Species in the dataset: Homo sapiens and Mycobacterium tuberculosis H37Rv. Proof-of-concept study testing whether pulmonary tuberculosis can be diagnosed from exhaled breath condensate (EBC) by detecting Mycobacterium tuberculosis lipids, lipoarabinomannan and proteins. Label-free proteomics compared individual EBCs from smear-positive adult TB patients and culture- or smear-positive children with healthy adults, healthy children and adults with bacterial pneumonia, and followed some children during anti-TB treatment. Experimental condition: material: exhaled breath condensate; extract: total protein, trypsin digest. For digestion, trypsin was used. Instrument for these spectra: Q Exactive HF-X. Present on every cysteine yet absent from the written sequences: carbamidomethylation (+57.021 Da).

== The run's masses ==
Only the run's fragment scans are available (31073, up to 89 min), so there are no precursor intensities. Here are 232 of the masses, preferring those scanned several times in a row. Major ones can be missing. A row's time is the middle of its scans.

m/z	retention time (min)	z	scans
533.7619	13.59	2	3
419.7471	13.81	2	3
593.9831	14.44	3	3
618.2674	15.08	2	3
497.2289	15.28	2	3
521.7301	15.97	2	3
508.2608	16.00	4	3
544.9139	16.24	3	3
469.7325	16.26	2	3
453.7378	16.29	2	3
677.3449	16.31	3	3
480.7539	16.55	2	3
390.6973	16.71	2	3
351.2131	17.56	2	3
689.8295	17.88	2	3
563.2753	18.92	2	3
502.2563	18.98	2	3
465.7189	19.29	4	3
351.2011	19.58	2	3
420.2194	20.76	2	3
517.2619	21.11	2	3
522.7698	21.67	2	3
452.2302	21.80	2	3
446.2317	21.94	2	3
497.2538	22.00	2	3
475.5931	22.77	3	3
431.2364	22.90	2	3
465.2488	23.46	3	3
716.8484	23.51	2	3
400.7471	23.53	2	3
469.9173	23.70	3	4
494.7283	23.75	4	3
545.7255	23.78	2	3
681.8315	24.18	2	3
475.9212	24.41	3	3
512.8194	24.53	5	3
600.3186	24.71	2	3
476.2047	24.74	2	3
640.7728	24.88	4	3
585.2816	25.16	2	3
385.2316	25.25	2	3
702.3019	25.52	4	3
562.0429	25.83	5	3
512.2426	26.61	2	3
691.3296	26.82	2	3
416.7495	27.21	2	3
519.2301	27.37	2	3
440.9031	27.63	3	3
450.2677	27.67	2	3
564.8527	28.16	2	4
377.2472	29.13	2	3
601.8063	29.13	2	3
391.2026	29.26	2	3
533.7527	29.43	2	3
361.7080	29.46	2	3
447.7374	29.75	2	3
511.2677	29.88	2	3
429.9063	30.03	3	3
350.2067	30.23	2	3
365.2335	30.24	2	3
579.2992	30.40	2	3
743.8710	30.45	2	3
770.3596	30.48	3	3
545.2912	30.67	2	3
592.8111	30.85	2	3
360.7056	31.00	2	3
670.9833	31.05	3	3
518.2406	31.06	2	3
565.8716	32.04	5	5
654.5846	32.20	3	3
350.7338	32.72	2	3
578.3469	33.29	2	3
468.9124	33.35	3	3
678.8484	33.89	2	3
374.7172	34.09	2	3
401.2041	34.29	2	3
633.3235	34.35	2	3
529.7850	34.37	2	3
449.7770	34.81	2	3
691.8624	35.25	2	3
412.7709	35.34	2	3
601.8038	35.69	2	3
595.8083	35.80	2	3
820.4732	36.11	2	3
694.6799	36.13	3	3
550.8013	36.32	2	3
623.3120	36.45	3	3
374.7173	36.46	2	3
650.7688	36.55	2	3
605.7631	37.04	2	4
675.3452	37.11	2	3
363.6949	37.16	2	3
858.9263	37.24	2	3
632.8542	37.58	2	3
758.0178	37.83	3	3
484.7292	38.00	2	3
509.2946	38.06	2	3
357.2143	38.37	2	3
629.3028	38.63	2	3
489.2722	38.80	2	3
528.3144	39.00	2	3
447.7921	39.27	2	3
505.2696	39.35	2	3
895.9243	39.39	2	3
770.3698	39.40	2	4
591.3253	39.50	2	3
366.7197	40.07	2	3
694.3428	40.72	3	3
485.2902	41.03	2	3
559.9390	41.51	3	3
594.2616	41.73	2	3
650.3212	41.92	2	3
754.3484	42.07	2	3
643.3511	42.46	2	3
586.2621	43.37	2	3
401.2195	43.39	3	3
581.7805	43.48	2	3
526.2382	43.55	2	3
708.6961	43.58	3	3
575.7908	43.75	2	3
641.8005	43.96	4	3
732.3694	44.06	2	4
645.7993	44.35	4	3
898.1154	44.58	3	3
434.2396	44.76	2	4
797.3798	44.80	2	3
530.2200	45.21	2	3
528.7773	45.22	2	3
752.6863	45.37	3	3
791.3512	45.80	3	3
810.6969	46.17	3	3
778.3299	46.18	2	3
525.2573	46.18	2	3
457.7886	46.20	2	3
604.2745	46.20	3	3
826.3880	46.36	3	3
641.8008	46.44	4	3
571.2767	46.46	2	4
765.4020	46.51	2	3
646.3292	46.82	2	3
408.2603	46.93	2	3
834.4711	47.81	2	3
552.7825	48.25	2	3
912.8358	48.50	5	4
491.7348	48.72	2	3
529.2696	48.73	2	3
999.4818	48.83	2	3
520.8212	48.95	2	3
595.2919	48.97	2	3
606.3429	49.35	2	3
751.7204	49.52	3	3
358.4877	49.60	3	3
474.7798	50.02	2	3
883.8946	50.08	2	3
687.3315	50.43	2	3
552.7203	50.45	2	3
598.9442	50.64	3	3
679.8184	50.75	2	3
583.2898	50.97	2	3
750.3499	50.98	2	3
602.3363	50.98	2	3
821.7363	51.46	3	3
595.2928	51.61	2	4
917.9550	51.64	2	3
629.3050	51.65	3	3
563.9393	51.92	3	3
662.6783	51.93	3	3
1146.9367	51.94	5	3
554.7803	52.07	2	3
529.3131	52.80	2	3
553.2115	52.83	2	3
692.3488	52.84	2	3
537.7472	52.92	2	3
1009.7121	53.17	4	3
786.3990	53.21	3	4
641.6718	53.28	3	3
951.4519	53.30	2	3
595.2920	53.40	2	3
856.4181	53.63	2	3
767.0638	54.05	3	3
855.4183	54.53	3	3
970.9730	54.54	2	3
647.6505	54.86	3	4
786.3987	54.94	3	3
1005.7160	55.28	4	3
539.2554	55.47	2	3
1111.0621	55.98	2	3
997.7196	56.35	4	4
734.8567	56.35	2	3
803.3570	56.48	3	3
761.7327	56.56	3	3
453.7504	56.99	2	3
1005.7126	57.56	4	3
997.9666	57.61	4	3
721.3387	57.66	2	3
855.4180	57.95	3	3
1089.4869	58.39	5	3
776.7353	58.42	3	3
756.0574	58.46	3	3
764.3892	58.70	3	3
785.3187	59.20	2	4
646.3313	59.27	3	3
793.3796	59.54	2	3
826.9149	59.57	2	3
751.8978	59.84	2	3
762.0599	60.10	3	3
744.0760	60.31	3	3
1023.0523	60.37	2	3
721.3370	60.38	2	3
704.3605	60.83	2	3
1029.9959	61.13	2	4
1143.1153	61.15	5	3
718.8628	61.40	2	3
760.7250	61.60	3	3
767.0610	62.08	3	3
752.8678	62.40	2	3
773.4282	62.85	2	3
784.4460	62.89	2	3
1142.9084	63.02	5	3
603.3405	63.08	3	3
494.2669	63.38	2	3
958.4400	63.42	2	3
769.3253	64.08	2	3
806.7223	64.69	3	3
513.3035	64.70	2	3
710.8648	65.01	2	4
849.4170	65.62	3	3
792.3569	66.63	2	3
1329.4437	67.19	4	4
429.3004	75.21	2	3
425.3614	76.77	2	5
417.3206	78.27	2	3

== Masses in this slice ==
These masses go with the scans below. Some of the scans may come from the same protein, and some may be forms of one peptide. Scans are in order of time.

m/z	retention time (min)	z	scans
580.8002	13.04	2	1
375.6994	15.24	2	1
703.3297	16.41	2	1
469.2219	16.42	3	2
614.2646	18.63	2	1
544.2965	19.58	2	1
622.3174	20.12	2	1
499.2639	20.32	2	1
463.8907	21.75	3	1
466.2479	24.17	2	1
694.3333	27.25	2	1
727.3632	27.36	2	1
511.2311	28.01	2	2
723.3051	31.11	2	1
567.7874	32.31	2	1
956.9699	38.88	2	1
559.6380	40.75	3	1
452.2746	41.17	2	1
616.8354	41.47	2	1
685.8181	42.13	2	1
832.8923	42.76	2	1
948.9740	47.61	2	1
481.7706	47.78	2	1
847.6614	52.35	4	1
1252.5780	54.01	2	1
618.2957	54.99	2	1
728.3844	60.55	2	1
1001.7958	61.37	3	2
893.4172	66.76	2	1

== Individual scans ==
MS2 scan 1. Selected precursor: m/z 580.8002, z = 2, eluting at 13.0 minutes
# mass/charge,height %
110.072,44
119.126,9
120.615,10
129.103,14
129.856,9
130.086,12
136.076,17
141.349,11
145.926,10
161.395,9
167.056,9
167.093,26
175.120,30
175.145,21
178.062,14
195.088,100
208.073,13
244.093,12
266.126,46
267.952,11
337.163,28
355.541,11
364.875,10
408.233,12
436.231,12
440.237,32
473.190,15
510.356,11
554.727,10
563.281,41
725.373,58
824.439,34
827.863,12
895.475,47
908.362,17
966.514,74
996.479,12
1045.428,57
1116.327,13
Identified fragments: 175.120 (y_1), 440.237 (y_4), 725.373 (y_7), 824.439 (y_8), 895.475 (y_9), 966.514 (y_10), 195.088 (b_2), 266.126 (b_3), 337.163 (b_4), 436.231 (b_5), 167.093 (a_2), 408.233 (a_5), 244.093 (internal DAG), 110.072 (Imm-H)
Peptide: GHAAVAVDAGHR, 0.99

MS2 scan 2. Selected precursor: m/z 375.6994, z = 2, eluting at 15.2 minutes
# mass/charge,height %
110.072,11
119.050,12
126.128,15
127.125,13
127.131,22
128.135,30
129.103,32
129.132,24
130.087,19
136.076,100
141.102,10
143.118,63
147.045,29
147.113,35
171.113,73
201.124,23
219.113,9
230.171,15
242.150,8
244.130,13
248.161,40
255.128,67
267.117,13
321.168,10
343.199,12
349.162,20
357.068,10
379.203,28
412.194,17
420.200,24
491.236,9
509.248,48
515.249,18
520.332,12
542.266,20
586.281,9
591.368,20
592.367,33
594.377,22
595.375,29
Identified fragments: 412.194 (y_5), 509.248 (y_6), 255.128 (y_6²⁺), 171.113 (b_2), 242.150 (b_3), 143.118 (a_2), 349.162 (internal PGGH), 420.200 (internal PGGHA), 110.072 (Imm-H)
Peptide: GLAPGGHAA, 0.55

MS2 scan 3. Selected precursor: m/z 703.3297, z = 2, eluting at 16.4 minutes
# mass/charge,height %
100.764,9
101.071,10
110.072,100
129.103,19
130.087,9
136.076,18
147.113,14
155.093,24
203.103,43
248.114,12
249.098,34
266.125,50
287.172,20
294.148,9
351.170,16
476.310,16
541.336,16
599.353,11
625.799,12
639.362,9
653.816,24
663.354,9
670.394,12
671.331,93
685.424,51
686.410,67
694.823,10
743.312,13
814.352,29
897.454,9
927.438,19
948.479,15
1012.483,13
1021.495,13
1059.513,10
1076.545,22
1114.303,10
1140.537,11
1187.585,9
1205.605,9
Identified fragments: 147.113 (y_1), 294.148 (y_2), 351.170 (y_3), 663.354 (y_6), 897.454 (y_8), 1012.483 (y_9), 1140.537 (y_10), 266.125 (b_2), 743.312 (b_6), 814.352 (b_7), 927.438 (b_8), 129.103 (y_1-H2O), 130.087 (y_1-NH3), 287.172 (y_3-CH4SO), 599.353 (y_6-CH4SO), 670.394 (y_7-CH4SO), 948.479 (y_9-CH4SO), 1076.545 (y_10-CH4SO), 625.799 (y_11-H2O²⁺), 248.114 (b_2-H2O), 249.098 (b_2-NH3), 671.331 (precursor-CH4SO²⁺), 694.823 (precursor-NH3²⁺), 101.071 (Imm-Q), 110.072 (Imm-H), 136.076 (Imm-Y)
Peptide: HQQDYAALQGM(ox)K, 0.99

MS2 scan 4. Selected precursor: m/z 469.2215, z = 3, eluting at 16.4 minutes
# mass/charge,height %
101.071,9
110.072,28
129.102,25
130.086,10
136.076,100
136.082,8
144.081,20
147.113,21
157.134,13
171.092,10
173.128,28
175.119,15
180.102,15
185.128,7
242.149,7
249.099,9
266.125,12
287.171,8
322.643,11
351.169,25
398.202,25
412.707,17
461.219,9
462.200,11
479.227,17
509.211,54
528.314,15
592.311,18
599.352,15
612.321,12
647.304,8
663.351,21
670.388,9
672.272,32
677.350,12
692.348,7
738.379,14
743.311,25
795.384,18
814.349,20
The same neutral mass as scan 3, at another charge and at about the same time. The peaks in common include scan 3's b_2, b_6, b_7, y_1, y_3 and y_6.
Identified fragments: 147.113 (y_1), 351.169 (y_3), 479.227 (y_4), 592.311 (y_5), 663.351 (y_6), 266.125 (b_2), 509.211 (b_4), 672.272 (b_5), 743.311 (b_6), 814.349 (b_7), 129.102 (y_1-H2O), 130.086 (y_1-NH3), 287.171 (y_3-CH4SO), 461.219 (y_4-H2O), 462.200 (y_4-NH3), 528.314 (y_5-CH4SO), 599.352 (y_6-CH4SO), 670.388 (y_7-CH4SO), 249.099 (b_2-NH3), 157.134 (internal AL-CO), 185.128 (internal AL), 242.149 (internal LQ), 101.071 (Imm-Q), 110.072 (Imm-H), 136.076 (Imm-Y)
Peptide: HQQDYAALQGM(ox)K, 0.99

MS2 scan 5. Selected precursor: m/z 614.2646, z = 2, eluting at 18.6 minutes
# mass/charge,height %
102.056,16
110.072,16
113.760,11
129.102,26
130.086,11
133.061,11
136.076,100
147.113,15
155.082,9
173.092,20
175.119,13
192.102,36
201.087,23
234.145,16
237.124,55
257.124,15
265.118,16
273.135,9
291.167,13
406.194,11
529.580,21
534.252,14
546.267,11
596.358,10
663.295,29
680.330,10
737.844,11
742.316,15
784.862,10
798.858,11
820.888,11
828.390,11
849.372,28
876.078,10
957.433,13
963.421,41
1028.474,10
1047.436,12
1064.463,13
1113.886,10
Identified fragments: 147.113 (y_1), 234.145 (y_2), 291.167 (y_3), 406.194 (y_4), 534.252 (y_5), 663.295 (y_6), 849.372 (y_7), 963.421 (y_8), 1064.463 (y_9), 265.118 (b_2), 129.102 (y_1-H2O), 130.086 (y_1-NH3), 1047.436 (y_9-NH3), 237.124 (a_2), 102.056 (Imm-E), 136.076 (Imm-Y)
Peptide: YTNWEQDGSK, 0.99

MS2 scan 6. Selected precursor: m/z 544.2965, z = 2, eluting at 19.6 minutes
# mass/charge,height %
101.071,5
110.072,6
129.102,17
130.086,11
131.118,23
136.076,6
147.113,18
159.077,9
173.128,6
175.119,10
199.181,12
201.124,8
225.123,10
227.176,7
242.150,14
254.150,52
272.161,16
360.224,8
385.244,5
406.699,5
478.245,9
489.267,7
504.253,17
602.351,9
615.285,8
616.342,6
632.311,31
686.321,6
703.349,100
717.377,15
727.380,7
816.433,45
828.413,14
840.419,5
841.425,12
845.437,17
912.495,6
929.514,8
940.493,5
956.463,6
Identified fragments: 175.119 (y_1), 504.253 (y_4), 632.311 (y_5), 703.349 (y_6), 816.433 (y_7), 929.514 (y_8), 159.077 (b_2), 272.161 (b_3), 385.244 (b_4), 615.285 (y_5-NH3), 686.321 (y_6-NH3), 912.495 (y_8-NH3), 254.150 (b_3-H2O), 173.128 (internal SL-CO), 199.181 (internal LL-CO), 201.124 (internal SL), 227.176 (internal LL), 101.071 (Imm-Q)
Peptide: ASLLAQNNTR, 0.99

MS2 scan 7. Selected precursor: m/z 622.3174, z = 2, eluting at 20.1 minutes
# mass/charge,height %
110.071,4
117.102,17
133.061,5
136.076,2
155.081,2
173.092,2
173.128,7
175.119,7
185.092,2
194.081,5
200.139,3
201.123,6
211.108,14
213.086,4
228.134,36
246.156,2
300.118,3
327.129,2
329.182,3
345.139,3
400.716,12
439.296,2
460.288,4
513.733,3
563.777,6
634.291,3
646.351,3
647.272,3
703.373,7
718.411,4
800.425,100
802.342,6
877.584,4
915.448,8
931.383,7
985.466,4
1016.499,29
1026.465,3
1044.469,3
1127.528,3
Identified fragments: 175.119 (y_1), 246.156 (y_2), 460.288 (y_4), 646.351 (y_6), 703.373 (y_7), 800.425 (y_8), 400.716 (y_8²⁺), 915.448 (y_9), 1016.499 (y_10), 228.134 (b_2), 329.182 (b_3), 1127.528 (y_11-NH3), 563.777 (y_11-H2O²⁺), 211.108 (b_2-NH3), 200.139 (a_2), 155.081 (internal PG), 173.092 (internal TA), 185.092 (internal DP-CO), 213.086 (internal DP), 327.129 (internal DPGG), 345.139 (internal QTD)
Peptide: VQTDPGGEITAR, 0.99

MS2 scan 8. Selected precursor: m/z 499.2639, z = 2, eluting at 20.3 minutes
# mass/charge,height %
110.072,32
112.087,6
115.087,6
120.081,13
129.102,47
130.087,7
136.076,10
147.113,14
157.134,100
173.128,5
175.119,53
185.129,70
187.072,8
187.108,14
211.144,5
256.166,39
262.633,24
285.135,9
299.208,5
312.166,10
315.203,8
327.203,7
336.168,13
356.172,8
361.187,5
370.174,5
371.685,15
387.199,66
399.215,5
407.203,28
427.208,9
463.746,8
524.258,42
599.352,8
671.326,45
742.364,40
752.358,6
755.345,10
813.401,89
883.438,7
Identified fragments: 175.119 (y_1), 387.199 (y_3), 524.258 (y_4), 262.633 (y_4²⁺), 671.326 (y_5), 336.168 (y_5²⁺), 742.364 (y_6), 371.685 (y_6²⁺), 813.401 (y_7), 407.203 (y_7²⁺), 463.746 (y_8²⁺), 185.129 (b_2), 256.166 (b_3), 327.203 (b_4), 370.174 (y_3-NH3), 157.134 (a_2), 299.208 (a_4), 285.135 (internal FH), 356.172 (internal AFH), 427.208 (internal AAFH), 110.072 (Imm-H), 112.087 (Imm-R-NH3), 120.081 (Imm-F)
Peptide: ALAAFHPDR, 0.99

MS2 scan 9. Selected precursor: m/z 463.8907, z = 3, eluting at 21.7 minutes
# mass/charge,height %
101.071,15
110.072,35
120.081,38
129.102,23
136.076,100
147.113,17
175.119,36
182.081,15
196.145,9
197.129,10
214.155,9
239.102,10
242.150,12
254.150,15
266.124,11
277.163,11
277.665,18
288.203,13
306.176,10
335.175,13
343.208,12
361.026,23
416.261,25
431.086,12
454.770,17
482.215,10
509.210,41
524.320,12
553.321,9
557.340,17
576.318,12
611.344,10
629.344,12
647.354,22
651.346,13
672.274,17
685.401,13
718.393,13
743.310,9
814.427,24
Compared with scan 4, this peptide measures about 15.99 Da lighter. The peaks in common include scan 4's b_2, b_4, b_5, b_6 and y_1. Moved by the same mass: that scan's y_3 to 335.175, y_5 to 576.318, y_6 to 647.354.
Identified fragments: 147.113 (y_1), 335.175 (y_3), 576.318 (y_5), 647.354 (y_6), 718.393 (y_7), 266.124 (b_2), 509.210 (b_4), 672.274 (b_5), 743.310 (b_6), 129.102 (y_1-H2O), 101.071 (Imm-Q), 110.072 (Imm-H), 136.076 (Imm-Y)
Peptide: HQQDYAALQGMK, 0.99

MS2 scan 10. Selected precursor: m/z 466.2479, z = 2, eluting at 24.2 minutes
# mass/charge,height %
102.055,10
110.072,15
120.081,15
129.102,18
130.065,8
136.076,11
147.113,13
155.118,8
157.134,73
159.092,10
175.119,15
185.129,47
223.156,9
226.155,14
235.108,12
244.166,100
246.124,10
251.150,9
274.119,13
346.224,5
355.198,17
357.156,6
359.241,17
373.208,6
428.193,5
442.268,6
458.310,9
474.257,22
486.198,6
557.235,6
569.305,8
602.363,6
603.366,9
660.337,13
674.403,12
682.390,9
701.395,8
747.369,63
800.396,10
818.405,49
Identified fragments: 147.113 (y_1), 244.166 (y_2), 373.208 (y_3), 474.257 (y_4), 660.337 (y_5), 747.369 (y_6), 818.405 (y_7), 185.129 (b_2), 129.102 (y_1-H2O), 226.155 (y_2-H2O), 355.198 (y_3-H2O), 800.396 (y_7-H2O), 157.134 (a_2), 246.124 (internal SW-CO), 274.119 (internal SW), 102.055 (Imm-E), 159.092 (Imm-W)
Peptide: IASWTEPK, 0.99

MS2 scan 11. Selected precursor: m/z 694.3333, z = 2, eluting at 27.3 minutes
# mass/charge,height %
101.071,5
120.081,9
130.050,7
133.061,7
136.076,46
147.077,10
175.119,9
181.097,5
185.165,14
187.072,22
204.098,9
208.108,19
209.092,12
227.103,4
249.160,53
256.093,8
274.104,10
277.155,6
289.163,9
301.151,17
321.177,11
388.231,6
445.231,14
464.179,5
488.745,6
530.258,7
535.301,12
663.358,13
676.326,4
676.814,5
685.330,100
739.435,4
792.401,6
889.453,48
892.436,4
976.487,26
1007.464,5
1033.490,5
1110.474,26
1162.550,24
Identified fragments: 175.119 (y_1), 289.163 (y_2), 388.231 (y_3), 535.301 (y_4), 663.358 (y_5), 792.401 (y_6), 889.453 (y_7), 445.231 (y_7²⁺), 976.487 (y_8), 488.745 (y_8²⁺), 1162.550 (y_10), 208.108 (b_2-H2O), 209.092 (b_2-NH3), 101.071 (a_1), 685.330 (precursor-H2O²⁺), 187.072 (internal GE), 227.103 (internal PE), 256.093 (internal GES-H2O), 274.104 (internal GES), 120.081 (Imm-F)
Peptide: QPGESPEQFVNR, 0.99

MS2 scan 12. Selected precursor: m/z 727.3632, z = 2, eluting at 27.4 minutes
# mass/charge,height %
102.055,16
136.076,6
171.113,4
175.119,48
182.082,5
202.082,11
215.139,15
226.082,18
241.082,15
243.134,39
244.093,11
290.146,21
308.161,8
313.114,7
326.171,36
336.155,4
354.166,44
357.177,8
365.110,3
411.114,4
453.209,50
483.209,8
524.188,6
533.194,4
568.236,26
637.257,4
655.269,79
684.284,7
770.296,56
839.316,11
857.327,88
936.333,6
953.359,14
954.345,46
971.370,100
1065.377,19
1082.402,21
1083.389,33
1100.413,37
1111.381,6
Identified fragments: -
Peptide: unidentified

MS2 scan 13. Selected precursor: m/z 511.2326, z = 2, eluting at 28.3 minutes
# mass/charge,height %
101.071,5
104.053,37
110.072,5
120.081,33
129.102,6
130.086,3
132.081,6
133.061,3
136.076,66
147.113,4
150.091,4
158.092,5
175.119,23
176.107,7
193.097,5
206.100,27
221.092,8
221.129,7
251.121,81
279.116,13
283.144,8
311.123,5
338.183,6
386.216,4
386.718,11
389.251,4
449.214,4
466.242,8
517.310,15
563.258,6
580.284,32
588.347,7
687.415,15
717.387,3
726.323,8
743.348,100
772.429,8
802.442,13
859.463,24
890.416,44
Identified fragments: 175.119 (y_1), 338.183 (y_2), 466.242 (y_3), 580.284 (y_4), 743.348 (y_5), 890.416 (y_6), 279.116 (b_2), 158.092 (y_1-NH3), 449.214 (y_3-NH3), 563.258 (y_4-NH3), 726.323 (y_5-NH3), 251.121 (a_2), 101.071 (Imm-Q), 104.053 (Imm-M), 120.081 (Imm-F), 136.076 (Imm-Y)
Peptide: MFYNQYR, 0.99
Apparently also in the isolation window: YGDGIQLTR/2 at m/z 511.77, with 221.092 (b_2), 389.251 (y_3), 517.310 (y_4), 687.415 (y_6), 802.442 (y_7), 859.463 (y_8)

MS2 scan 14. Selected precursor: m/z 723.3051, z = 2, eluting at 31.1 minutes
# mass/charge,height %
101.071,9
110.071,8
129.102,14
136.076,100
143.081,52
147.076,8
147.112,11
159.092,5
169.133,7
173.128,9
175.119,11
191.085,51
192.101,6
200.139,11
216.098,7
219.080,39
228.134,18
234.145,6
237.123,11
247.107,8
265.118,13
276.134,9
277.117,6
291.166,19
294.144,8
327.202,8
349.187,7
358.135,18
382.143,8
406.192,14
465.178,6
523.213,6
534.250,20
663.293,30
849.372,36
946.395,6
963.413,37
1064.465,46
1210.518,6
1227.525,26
Against scan 5, this peptide measures about 218.08 Da heavier. Shared peaks include scan 5's y_2, y_3, y_4, y_5, y_6, y_7, y_8 and y_9.
Identified fragments: 147.112 (y_1), 234.145 (y_2), 291.166 (y_3), 406.192 (y_4), 534.250 (y_5), 663.293 (y_6), 849.372 (y_7), 963.413 (y_8), 1064.465 (y_9), 1227.525 (y_10), 219.080 (b_2), 382.143 (b_3), 129.102 (y_1-H2O), 946.395 (y_8-NH3), 465.178 (b_4-H2O), 191.085 (a_2), 216.098 (internal TN), 237.123 (internal YT-CO), 247.107 (internal YT-H2O), 265.118 (internal YT), 101.071 (Imm-Q), 136.076 (Imm-Y), 159.092 (Imm-W)
Peptide: SMYTNWEQDGSK, 0.99

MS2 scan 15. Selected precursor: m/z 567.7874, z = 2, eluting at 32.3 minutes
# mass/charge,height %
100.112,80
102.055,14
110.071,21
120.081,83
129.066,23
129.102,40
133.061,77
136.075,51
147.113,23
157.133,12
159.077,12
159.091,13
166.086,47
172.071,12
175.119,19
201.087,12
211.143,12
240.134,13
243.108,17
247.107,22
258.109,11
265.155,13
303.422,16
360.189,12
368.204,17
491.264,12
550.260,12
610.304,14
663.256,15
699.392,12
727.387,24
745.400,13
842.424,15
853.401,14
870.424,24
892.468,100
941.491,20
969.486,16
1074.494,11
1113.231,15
Identified fragments: 166.086 (y_1), 265.155 (y_2), 892.468 (y_7), 129.066 (b_2), 243.108 (b_3), 610.304 (b_6), 870.424 (b_8), 969.486 (b_9), 853.401 (b_8-NH3), 842.424 (a_8), 941.491 (a_9), 172.071 (internal GN), 360.189 (internal PYV), 368.204 (internal PNR), 727.387 (internal PNRPYV), 120.081 (Imm-F), 136.075 (Imm-Y)
Peptide: AGNPNRPYVF, 0.99

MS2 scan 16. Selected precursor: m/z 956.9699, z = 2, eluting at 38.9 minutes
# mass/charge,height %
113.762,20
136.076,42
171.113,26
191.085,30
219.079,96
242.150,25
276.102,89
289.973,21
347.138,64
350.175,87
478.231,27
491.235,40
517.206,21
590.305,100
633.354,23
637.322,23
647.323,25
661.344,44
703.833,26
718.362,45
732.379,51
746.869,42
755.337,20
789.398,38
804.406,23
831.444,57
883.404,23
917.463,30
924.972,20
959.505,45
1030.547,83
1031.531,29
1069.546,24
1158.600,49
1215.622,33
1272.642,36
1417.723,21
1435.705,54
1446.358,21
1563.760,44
Identified fragments: 350.175 (y_3), 478.231 (y_5), 755.337 (y_8), 883.404 (y_9), 171.113 (b_2), 242.150 (b_3), 590.305 (b_7), 661.344 (b_8), 732.379 (b_9), 831.444 (b_10), 959.505 (b_12), 1030.547 (b_13), 1158.600 (b_14), 1215.622 (b_15), 1272.642 (b_16), 1435.705 (b_17), 718.362 (b_17²⁺), 746.869 (b_18²⁺), 1563.760 (b_19), 924.972 (precursor-CH4SO²⁺), 191.085 (internal AM(ox)-CO), 219.079 (internal AM(ox)), 276.102 (internal GAM(ox)), 347.138 (internal GAM(ox)A), 491.235 (internal PGGHAA), 136.076 (Imm-Y)
Peptide: GLAPGGHAAVGAAQGGYGAM(ox)AL, 0.99

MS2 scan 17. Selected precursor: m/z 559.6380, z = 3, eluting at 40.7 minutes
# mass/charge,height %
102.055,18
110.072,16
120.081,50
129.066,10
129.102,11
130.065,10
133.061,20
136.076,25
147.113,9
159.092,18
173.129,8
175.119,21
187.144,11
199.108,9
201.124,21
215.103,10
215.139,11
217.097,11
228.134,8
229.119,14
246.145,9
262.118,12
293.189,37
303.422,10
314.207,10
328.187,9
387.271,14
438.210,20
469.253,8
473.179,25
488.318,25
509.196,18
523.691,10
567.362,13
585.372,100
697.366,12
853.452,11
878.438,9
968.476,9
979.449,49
Identified fragments: 175.119 (y_1), 387.271 (y_3), 488.318 (y_4), 585.372 (y_5), 293.189 (y_5²⁺), 129.066 (b_2), 438.210 (b_5), 979.449 (b_10), 567.362 (y_5-H2O), 173.129 (internal IS-CO), 187.144 (internal TL-CO), 199.108 (internal PT), 201.124 (internal IS), 215.139 (internal TL), 229.119 (internal DL), 314.207 (internal TLV), 102.055 (Imm-E), 110.072 (Imm-H)
Peptide: AGTAHPISEDLPTLVR, 0.90

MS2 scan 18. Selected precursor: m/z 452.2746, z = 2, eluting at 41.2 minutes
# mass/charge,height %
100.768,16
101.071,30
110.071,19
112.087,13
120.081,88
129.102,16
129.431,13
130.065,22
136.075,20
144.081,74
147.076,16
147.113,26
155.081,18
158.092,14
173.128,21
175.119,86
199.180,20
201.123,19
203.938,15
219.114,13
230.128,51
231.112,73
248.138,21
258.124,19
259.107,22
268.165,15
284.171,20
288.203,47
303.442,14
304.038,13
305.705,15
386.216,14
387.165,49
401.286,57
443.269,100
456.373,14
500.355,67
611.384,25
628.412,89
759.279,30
Identified fragments: 175.119 (y_1), 288.203 (y_2), 401.286 (y_3), 500.355 (y_4), 628.412 (y_5), 158.092 (y_1-NH3), 611.384 (y_5-NH3), 258.124 (b_2-H2O), 259.107 (b_2-NH3), 387.165 (b_3-NH3), 101.071 (a_1), 248.138 (a_2), 443.269 (precursor-H2O²⁺), 112.087 (Imm-R-NH3), 120.081 (Imm-F)
Peptide: QFQVLLR, 0.99

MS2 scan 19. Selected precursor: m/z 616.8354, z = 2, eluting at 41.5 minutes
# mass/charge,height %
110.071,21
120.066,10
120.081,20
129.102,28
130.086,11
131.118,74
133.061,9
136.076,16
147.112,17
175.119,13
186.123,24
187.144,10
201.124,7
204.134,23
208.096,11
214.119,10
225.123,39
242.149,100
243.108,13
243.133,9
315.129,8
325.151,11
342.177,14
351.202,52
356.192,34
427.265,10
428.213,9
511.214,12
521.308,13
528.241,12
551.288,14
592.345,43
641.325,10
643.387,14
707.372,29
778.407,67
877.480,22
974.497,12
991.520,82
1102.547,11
Identified fragments: 147.112 (y_1), 204.134 (y_2), 351.202 (y_3), 521.308 (y_5), 592.345 (y_6), 707.372 (y_7), 778.407 (y_8), 877.480 (y_9), 991.520 (y_10), 242.149 (b_2), 356.192 (b_3), 641.325 (b_6), 129.102 (y_1-H2O), 130.086 (y_1-NH3), 186.123 (y_2-H2O), 974.497 (y_10-NH3), 1102.547 (y_11-NH3), 551.288 (y_11-H2O²⁺), 225.123 (b_2-NH3), 214.119 (internal NV), 243.108 (internal QN), 315.129 (internal ADAG), 342.177 (internal QNV), 120.081 (Imm-F)
Peptide: LQNVADAGIFGK, 0.99

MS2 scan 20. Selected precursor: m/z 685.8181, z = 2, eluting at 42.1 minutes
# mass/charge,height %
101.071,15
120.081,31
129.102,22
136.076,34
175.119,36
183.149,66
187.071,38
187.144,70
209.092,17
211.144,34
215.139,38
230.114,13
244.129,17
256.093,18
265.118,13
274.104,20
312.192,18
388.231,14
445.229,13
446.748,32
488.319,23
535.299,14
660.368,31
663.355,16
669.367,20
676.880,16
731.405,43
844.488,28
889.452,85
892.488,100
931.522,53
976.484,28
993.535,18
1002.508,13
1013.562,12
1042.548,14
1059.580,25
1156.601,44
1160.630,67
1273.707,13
Against scan 11, the neutral mass is about 17.03 Da lighter. Shared peaks include scan 11's y_1, y_3, y_4, y_5, y_7, y_7²⁺ and y_8.
Identified fragments: 175.119 (y_1), 388.231 (y_3), 535.299 (y_4), 663.355 (y_5), 889.452 (y_7), 445.229 (y_7²⁺), 976.484 (y_8), 209.092 (b_2), 256.093 (internal GES-H2O), 274.104 (internal GES), 101.071 (Imm-Q), 120.081 (Imm-F)
Peptide: (pyro)-QPGESPEQFVNR, 0.99

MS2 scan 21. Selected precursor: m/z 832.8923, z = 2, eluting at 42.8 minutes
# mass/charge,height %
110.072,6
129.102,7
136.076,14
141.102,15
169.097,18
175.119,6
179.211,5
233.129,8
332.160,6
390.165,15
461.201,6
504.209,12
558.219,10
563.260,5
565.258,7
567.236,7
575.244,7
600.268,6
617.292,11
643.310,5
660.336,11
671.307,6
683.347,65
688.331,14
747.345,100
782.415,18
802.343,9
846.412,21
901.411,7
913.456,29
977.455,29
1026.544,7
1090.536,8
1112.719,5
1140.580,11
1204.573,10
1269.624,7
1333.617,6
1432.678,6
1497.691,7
Identified fragments: 175.119 (y_1), 563.260 (y_5), 747.345 (y_7), 846.412 (y_8), 977.455 (y_9), 1090.536 (y_10), 1204.573 (y_11), 1333.617 (y_12), 169.097 (b_2), 332.160 (b_3), 461.201 (b_4), 575.244 (b_5), 688.331 (b_6), 683.347 (y_7-CH4SO), 782.415 (y_8-CH4SO), 913.456 (y_9-CH4SO), 1026.544 (y_10-CH4SO), 1140.580 (y_11-CH4SO), 1269.624 (y_12-CH4SO), 1432.678 (y_13-CH4SO), 558.219 (b_5-NH3), 671.307 (b_6-NH3), 802.343 (b_7-NH3), 901.411 (b_8-NH3), 141.102 (a_2), 660.336 (a_6), 390.165 (internal PYE), 504.209 (internal PYEN), 617.292 (internal PYENL), 136.076 (Imm-Y)
Peptide: APYENLMVPSPSM(ox)GR, 0.99

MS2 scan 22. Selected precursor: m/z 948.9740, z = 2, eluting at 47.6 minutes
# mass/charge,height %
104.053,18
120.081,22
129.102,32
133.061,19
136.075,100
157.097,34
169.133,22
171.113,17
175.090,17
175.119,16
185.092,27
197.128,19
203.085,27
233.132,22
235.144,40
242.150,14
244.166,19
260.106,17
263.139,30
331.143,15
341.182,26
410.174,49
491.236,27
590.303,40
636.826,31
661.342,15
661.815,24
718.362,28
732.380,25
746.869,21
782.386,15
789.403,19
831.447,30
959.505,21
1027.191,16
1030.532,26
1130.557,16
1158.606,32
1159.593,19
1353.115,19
Against scan 16, the neutral mass is about 15.99 Da lighter. Shared peaks include that scan's b_7, b_8, b_9, b_10, b_12, b_14, b_17²⁺ and b_18²⁺.
Identified fragments: 171.113 (b_2), 242.150 (b_3), 590.303 (b_7), 661.342 (b_8), 732.380 (b_9), 831.447 (b_10), 959.505 (b_12), 1158.606 (b_14), 636.826 (b_16²⁺), 718.362 (b_17²⁺), 746.869 (b_18²⁺), 782.386 (b_19²⁺), 129.102 (internal VG-CO), 157.097 (internal VG), 175.090 (internal AM-CO), 203.085 (internal AM), 260.106 (internal GAM), 331.143 (internal GAMA), 491.236 (internal PGGHAA), 104.053 (Imm-M), 136.075 (Imm-Y)
Peptide: GLAPGGHAAVGAAQGGYGAMAL, 0.99

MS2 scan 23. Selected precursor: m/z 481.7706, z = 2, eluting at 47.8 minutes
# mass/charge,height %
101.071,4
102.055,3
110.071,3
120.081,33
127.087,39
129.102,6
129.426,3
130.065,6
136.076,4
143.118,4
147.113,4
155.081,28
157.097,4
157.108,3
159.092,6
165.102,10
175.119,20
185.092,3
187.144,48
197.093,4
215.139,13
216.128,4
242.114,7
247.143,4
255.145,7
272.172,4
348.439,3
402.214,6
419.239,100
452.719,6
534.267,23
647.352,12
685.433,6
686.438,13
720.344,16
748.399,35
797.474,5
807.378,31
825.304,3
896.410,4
Identified fragments: 175.119 (y_1), 272.172 (y_2), 419.239 (y_3), 534.267 (y_4), 647.352 (y_5), 748.399 (y_6), 215.139 (b_2), 157.108 (y_1-H2O), 255.145 (y_2-NH3), 402.214 (y_3-NH3), 187.144 (a_2), 120.081 (Imm-F)
Peptide: TLTLDFPR, 0.99

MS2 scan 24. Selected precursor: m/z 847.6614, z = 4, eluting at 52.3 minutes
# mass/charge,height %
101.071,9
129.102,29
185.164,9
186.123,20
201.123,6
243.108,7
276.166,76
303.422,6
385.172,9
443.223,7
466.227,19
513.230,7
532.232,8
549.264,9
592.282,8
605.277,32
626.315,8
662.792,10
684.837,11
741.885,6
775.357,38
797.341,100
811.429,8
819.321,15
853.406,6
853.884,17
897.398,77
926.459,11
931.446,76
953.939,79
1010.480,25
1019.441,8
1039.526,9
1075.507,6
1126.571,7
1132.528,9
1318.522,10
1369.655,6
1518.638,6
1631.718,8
Identified fragments: 276.166 (y_2), 549.264 (y_5), 775.357 (y_7), 605.277 (y_10²⁺), 662.792 (y_11²⁺), 797.341 (y_14²⁺), 853.884 (y_15²⁺), 897.398 (y_16²⁺), 953.939 (y_17²⁺), 1010.480 (y_18²⁺), 186.123 (b_2), 811.429 (b_8), 926.459 (b_9), 1126.571 (b_11), 684.837 (b_13²⁺), 532.232 (y_5-NH3), 201.123 (internal LS), 243.108 (internal NQ), 385.172 (internal PSAE), 443.223 (internal LSNQ), 513.230 (internal PSAEQ), 626.315 (internal PSAEQL), 101.071 (Imm-Q)
Peptide: GKPSAEQLDLSNQLLSLPGDDYRDPEGTDTR, 0.99

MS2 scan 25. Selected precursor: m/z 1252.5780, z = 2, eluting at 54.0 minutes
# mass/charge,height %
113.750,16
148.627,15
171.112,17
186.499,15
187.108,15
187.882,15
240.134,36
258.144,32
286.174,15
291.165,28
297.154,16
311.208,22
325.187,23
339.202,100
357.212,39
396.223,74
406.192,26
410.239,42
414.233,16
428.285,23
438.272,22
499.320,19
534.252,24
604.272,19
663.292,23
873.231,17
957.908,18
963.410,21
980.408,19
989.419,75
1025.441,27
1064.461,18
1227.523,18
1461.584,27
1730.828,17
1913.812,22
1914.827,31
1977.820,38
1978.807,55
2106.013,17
Relative to scan 14, this peptide measures about 1058.55 Da heavier. Recurring here: that scan's y_3, y_4, y_5, y_6, y_8, y_9 and y_10.
Identified fragments: 291.165 (y_3), 406.192 (y_4), 534.252 (y_5), 663.292 (y_6), 963.410 (y_8), 1064.461 (y_9), 1227.523 (y_10), 1461.584 (y_12), 1977.820 (y_18), 989.419 (y_18²⁺), 171.112 (b_2), 258.144 (b_3), 357.212 (b_4), 1913.812 (y_18-CH4SO), 980.408 (y_18-H2O²⁺), 240.134 (b_3-H2O), 339.202 (b_4-H2O), 438.272 (b_5-H2O), 187.108 (internal SV), 286.174 (internal SVV), 297.154 (internal APAG), 1914.827 (y_18-CH4SO iso1), 1978.807 (y_18 iso1)
Peptide: GISVVAPAGGAYSM(ox)YTNWEQDGSK, 0.99

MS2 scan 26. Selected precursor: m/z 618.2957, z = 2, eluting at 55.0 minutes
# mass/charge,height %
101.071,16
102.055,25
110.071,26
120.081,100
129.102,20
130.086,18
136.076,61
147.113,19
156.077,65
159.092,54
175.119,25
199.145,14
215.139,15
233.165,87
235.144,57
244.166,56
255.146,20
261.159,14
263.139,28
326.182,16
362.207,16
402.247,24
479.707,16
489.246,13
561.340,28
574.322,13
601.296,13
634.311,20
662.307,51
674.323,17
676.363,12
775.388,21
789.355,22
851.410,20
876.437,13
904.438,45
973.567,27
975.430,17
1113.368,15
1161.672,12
Identified fragments: 156.077 (y_1), 255.146 (y_2), 326.182 (y_3), 489.246 (y_4), 674.323 (y_6), 789.355 (y_7), 975.430 (y_8), 261.159 (b_2), 479.707 (y_8-NH3²⁺), 233.165 (a_2), 110.071 (Imm-H), 120.081 (Imm-F), 136.076 (Imm-Y), 159.092 (Imm-W)
Peptide: LFWDNAYAVH, 0.99

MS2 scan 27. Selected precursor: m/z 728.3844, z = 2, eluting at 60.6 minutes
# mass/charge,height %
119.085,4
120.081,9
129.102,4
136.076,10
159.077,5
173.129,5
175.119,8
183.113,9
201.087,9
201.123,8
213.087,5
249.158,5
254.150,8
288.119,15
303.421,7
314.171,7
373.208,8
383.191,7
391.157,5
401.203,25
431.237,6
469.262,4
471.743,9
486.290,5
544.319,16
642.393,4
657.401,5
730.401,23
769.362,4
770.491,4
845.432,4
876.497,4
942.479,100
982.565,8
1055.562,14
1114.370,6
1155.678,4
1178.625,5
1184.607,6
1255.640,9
Identified fragments: 175.119 (y_1), 431.237 (y_4), 544.319 (y_5), 730.401 (y_6), 845.432 (y_7), 942.479 (y_8), 471.743 (y_8²⁺), 1055.562 (y_9), 1184.607 (y_10), 1255.640 (y_11), 201.123 (b_2), 401.203 (b_4), 183.113 (b_2-H2O), 254.150 (b_3-H2O), 383.191 (b_4-H2O), 173.129 (a_2), 373.208 (a_4), 159.077 (internal SA), 201.087 (internal AE), 213.087 (internal PD), 288.119 (internal SAE), 314.171 (internal AEL)
Peptide: LSAELPDWLAANR, 0.99

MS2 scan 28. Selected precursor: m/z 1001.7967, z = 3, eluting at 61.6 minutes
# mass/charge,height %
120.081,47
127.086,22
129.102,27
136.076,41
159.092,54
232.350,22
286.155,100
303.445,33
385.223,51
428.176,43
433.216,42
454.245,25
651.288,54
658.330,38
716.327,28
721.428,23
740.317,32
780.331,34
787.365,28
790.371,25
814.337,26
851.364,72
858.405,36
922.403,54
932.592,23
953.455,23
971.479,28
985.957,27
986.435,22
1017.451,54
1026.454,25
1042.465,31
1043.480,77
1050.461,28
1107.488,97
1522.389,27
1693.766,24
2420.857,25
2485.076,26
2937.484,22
Identified fragments: 433.216 (y_4), 651.288 (y_6), 780.331 (y_7), 851.364 (y_8), 922.403 (y_9), 1050.461 (y_10), 1107.488 (y_11), 1017.451 (y_21²⁺), 286.155 (b_2), 385.223 (b_3), 658.330 (b_5), 716.327 (y_7-CH4SO), 787.365 (y_8-CH4SO), 858.405 (y_9-CH4SO), 1043.480 (y_11-CH4SO), 953.455 (b_8-NH3), 428.176 (internal PGASD), 159.092 (Imm-W)
Peptide: VWVWSPTNPGASDPAAM(ox)IGQAAEAM(ox)GNSR, 0.90

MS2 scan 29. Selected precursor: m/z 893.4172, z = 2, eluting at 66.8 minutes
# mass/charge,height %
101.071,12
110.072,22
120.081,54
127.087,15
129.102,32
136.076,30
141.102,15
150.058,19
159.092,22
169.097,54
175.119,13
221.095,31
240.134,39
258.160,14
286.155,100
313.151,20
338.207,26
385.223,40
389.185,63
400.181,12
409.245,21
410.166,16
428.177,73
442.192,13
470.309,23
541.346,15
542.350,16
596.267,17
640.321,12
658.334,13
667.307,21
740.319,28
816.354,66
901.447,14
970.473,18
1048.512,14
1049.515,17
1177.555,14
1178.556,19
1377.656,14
Relative to scan 28, the neutral mass is about 1217.55 Da lighter. Shared peaks include scan 28's b_2, b_3 and b_5.
Identified fragments: 150.058 (y_1), 221.095 (y_2), 389.185 (y_4), 816.354 (y_9), 286.155 (b_2), 385.223 (b_3), 658.334 (b_5), 970.473 (b_8), 640.321 (b_5-H2O), 1049.515 (b_9-H2O), 1178.556 (b_11-NH3), 258.160 (a_2), 141.102 (internal PA-CO), 169.097 (internal PA), 240.134 (internal PAA), 313.151 (internal PTN), 400.181 (internal SPTN), 428.177 (internal PGASD), 159.092 (Imm-W)
Peptide: VWVWSPTNPGASDPAAM, 0.90

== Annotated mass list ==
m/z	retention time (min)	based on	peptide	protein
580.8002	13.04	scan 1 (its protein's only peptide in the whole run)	GHAAVAVDAGHR	Rv2300c (rests on one peptide)
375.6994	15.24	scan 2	GLAPGGHAA (uncertain)	mpt51, if the peptide is right
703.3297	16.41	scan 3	HQQDYAALQGM(ox)K	Rv3722c
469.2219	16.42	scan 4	HQQDYAALQGM(ox)K	Rv3722c
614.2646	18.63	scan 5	YTNWEQDGSK	mpt51
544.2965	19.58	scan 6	ASLLAQNNTR	mpt51
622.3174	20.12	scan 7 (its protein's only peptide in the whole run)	VQTDPGGEITAR	Probable monoxygenase (P71662) (rests on one peptide)
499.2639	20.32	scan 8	ALAAFHPDR	mpt51
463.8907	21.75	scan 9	HQQDYAALQGMK	Rv3722c
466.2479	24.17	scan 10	IASWTEPK	Rv3722c
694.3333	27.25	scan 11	QPGESPEQFVNR	Possible transcriptional regulatory protein (Probably TetR-family) (P95100)
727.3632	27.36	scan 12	not assigned	-
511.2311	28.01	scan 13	MFYNQYR	mpt51
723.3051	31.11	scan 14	SMYTNWEQDGSK	mpt51
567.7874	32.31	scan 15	AGNPNRPYVF	Rv3722c
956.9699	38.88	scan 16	GLAPGGHAAVGAAQGGYGAM(ox)AL	mpt51
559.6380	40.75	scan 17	AGTAHPISEDLPTLVR	Possible transcriptional regulatory protein (Probably TetR-family) (P95100)
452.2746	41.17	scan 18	QFQVLLR	Possible transcriptional regulatory protein (Probably TetR-family) (P95100)
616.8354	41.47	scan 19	LQNVADAGIFGK	desA2
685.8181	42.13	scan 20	(pyro)-QPGESPEQFVNR	Possible transcriptional regulatory protein (Probably TetR-family) (P95100)
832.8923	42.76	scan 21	APYENLMVPSPSM(ox)GR	mpt51
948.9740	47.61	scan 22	GLAPGGHAAVGAAQGGYGAMAL	mpt51
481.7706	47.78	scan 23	TLTLDFPR	Rv3722c
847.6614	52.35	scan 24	GKPSAEQLDLSNQLLSLPGDDYRDPEGTDTR	Rv3722c
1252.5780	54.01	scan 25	GISVVAPAGGAYSM(ox)YTNWEQDGSK	mpt51
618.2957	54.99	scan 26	LFWDNAYAVH	Rv3722c
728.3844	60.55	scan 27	LSAELPDWLAANR	mpt51
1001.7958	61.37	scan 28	VWVWSPTNPGASDPAAM(ox)IGQAAEAM(ox)GNSR	mpt51
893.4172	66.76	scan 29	VWVWSPTNPGASDPAAM	mpt51

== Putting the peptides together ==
- Scans 3, 4, 9, 10, 15, 23, 24 and 26: 6 peptides of Aspartate aminotransferase (Rv3722c, O69689, Mycobacterium tuberculosis). These scans cover residues 18-29, 37-67, 215-232, 243-252 and 338-345 of its 435 residues.
- Scans 5, 6, 8, 13, 14, 16, 21, 22, 25, 27, 28 and 29: 11 peptides of MPT51/MPB51 antigen (mpt51, P9WQN7, Mycobacterium tuberculosis). These scans cover residues 34-48, 91-114, 120-161 and 216-261 of its 299 residues. Scan 2 may belong here too.
- Scans 11, 17, 18 and 20: 3 peptides of Possible transcriptional regulatory protein (Probably TetR-family) (Rv3058c, P95100, Mycobacterium tuberculosis). These scans cover residues 91-102, 138-144 and 156-171 of its 216 residues.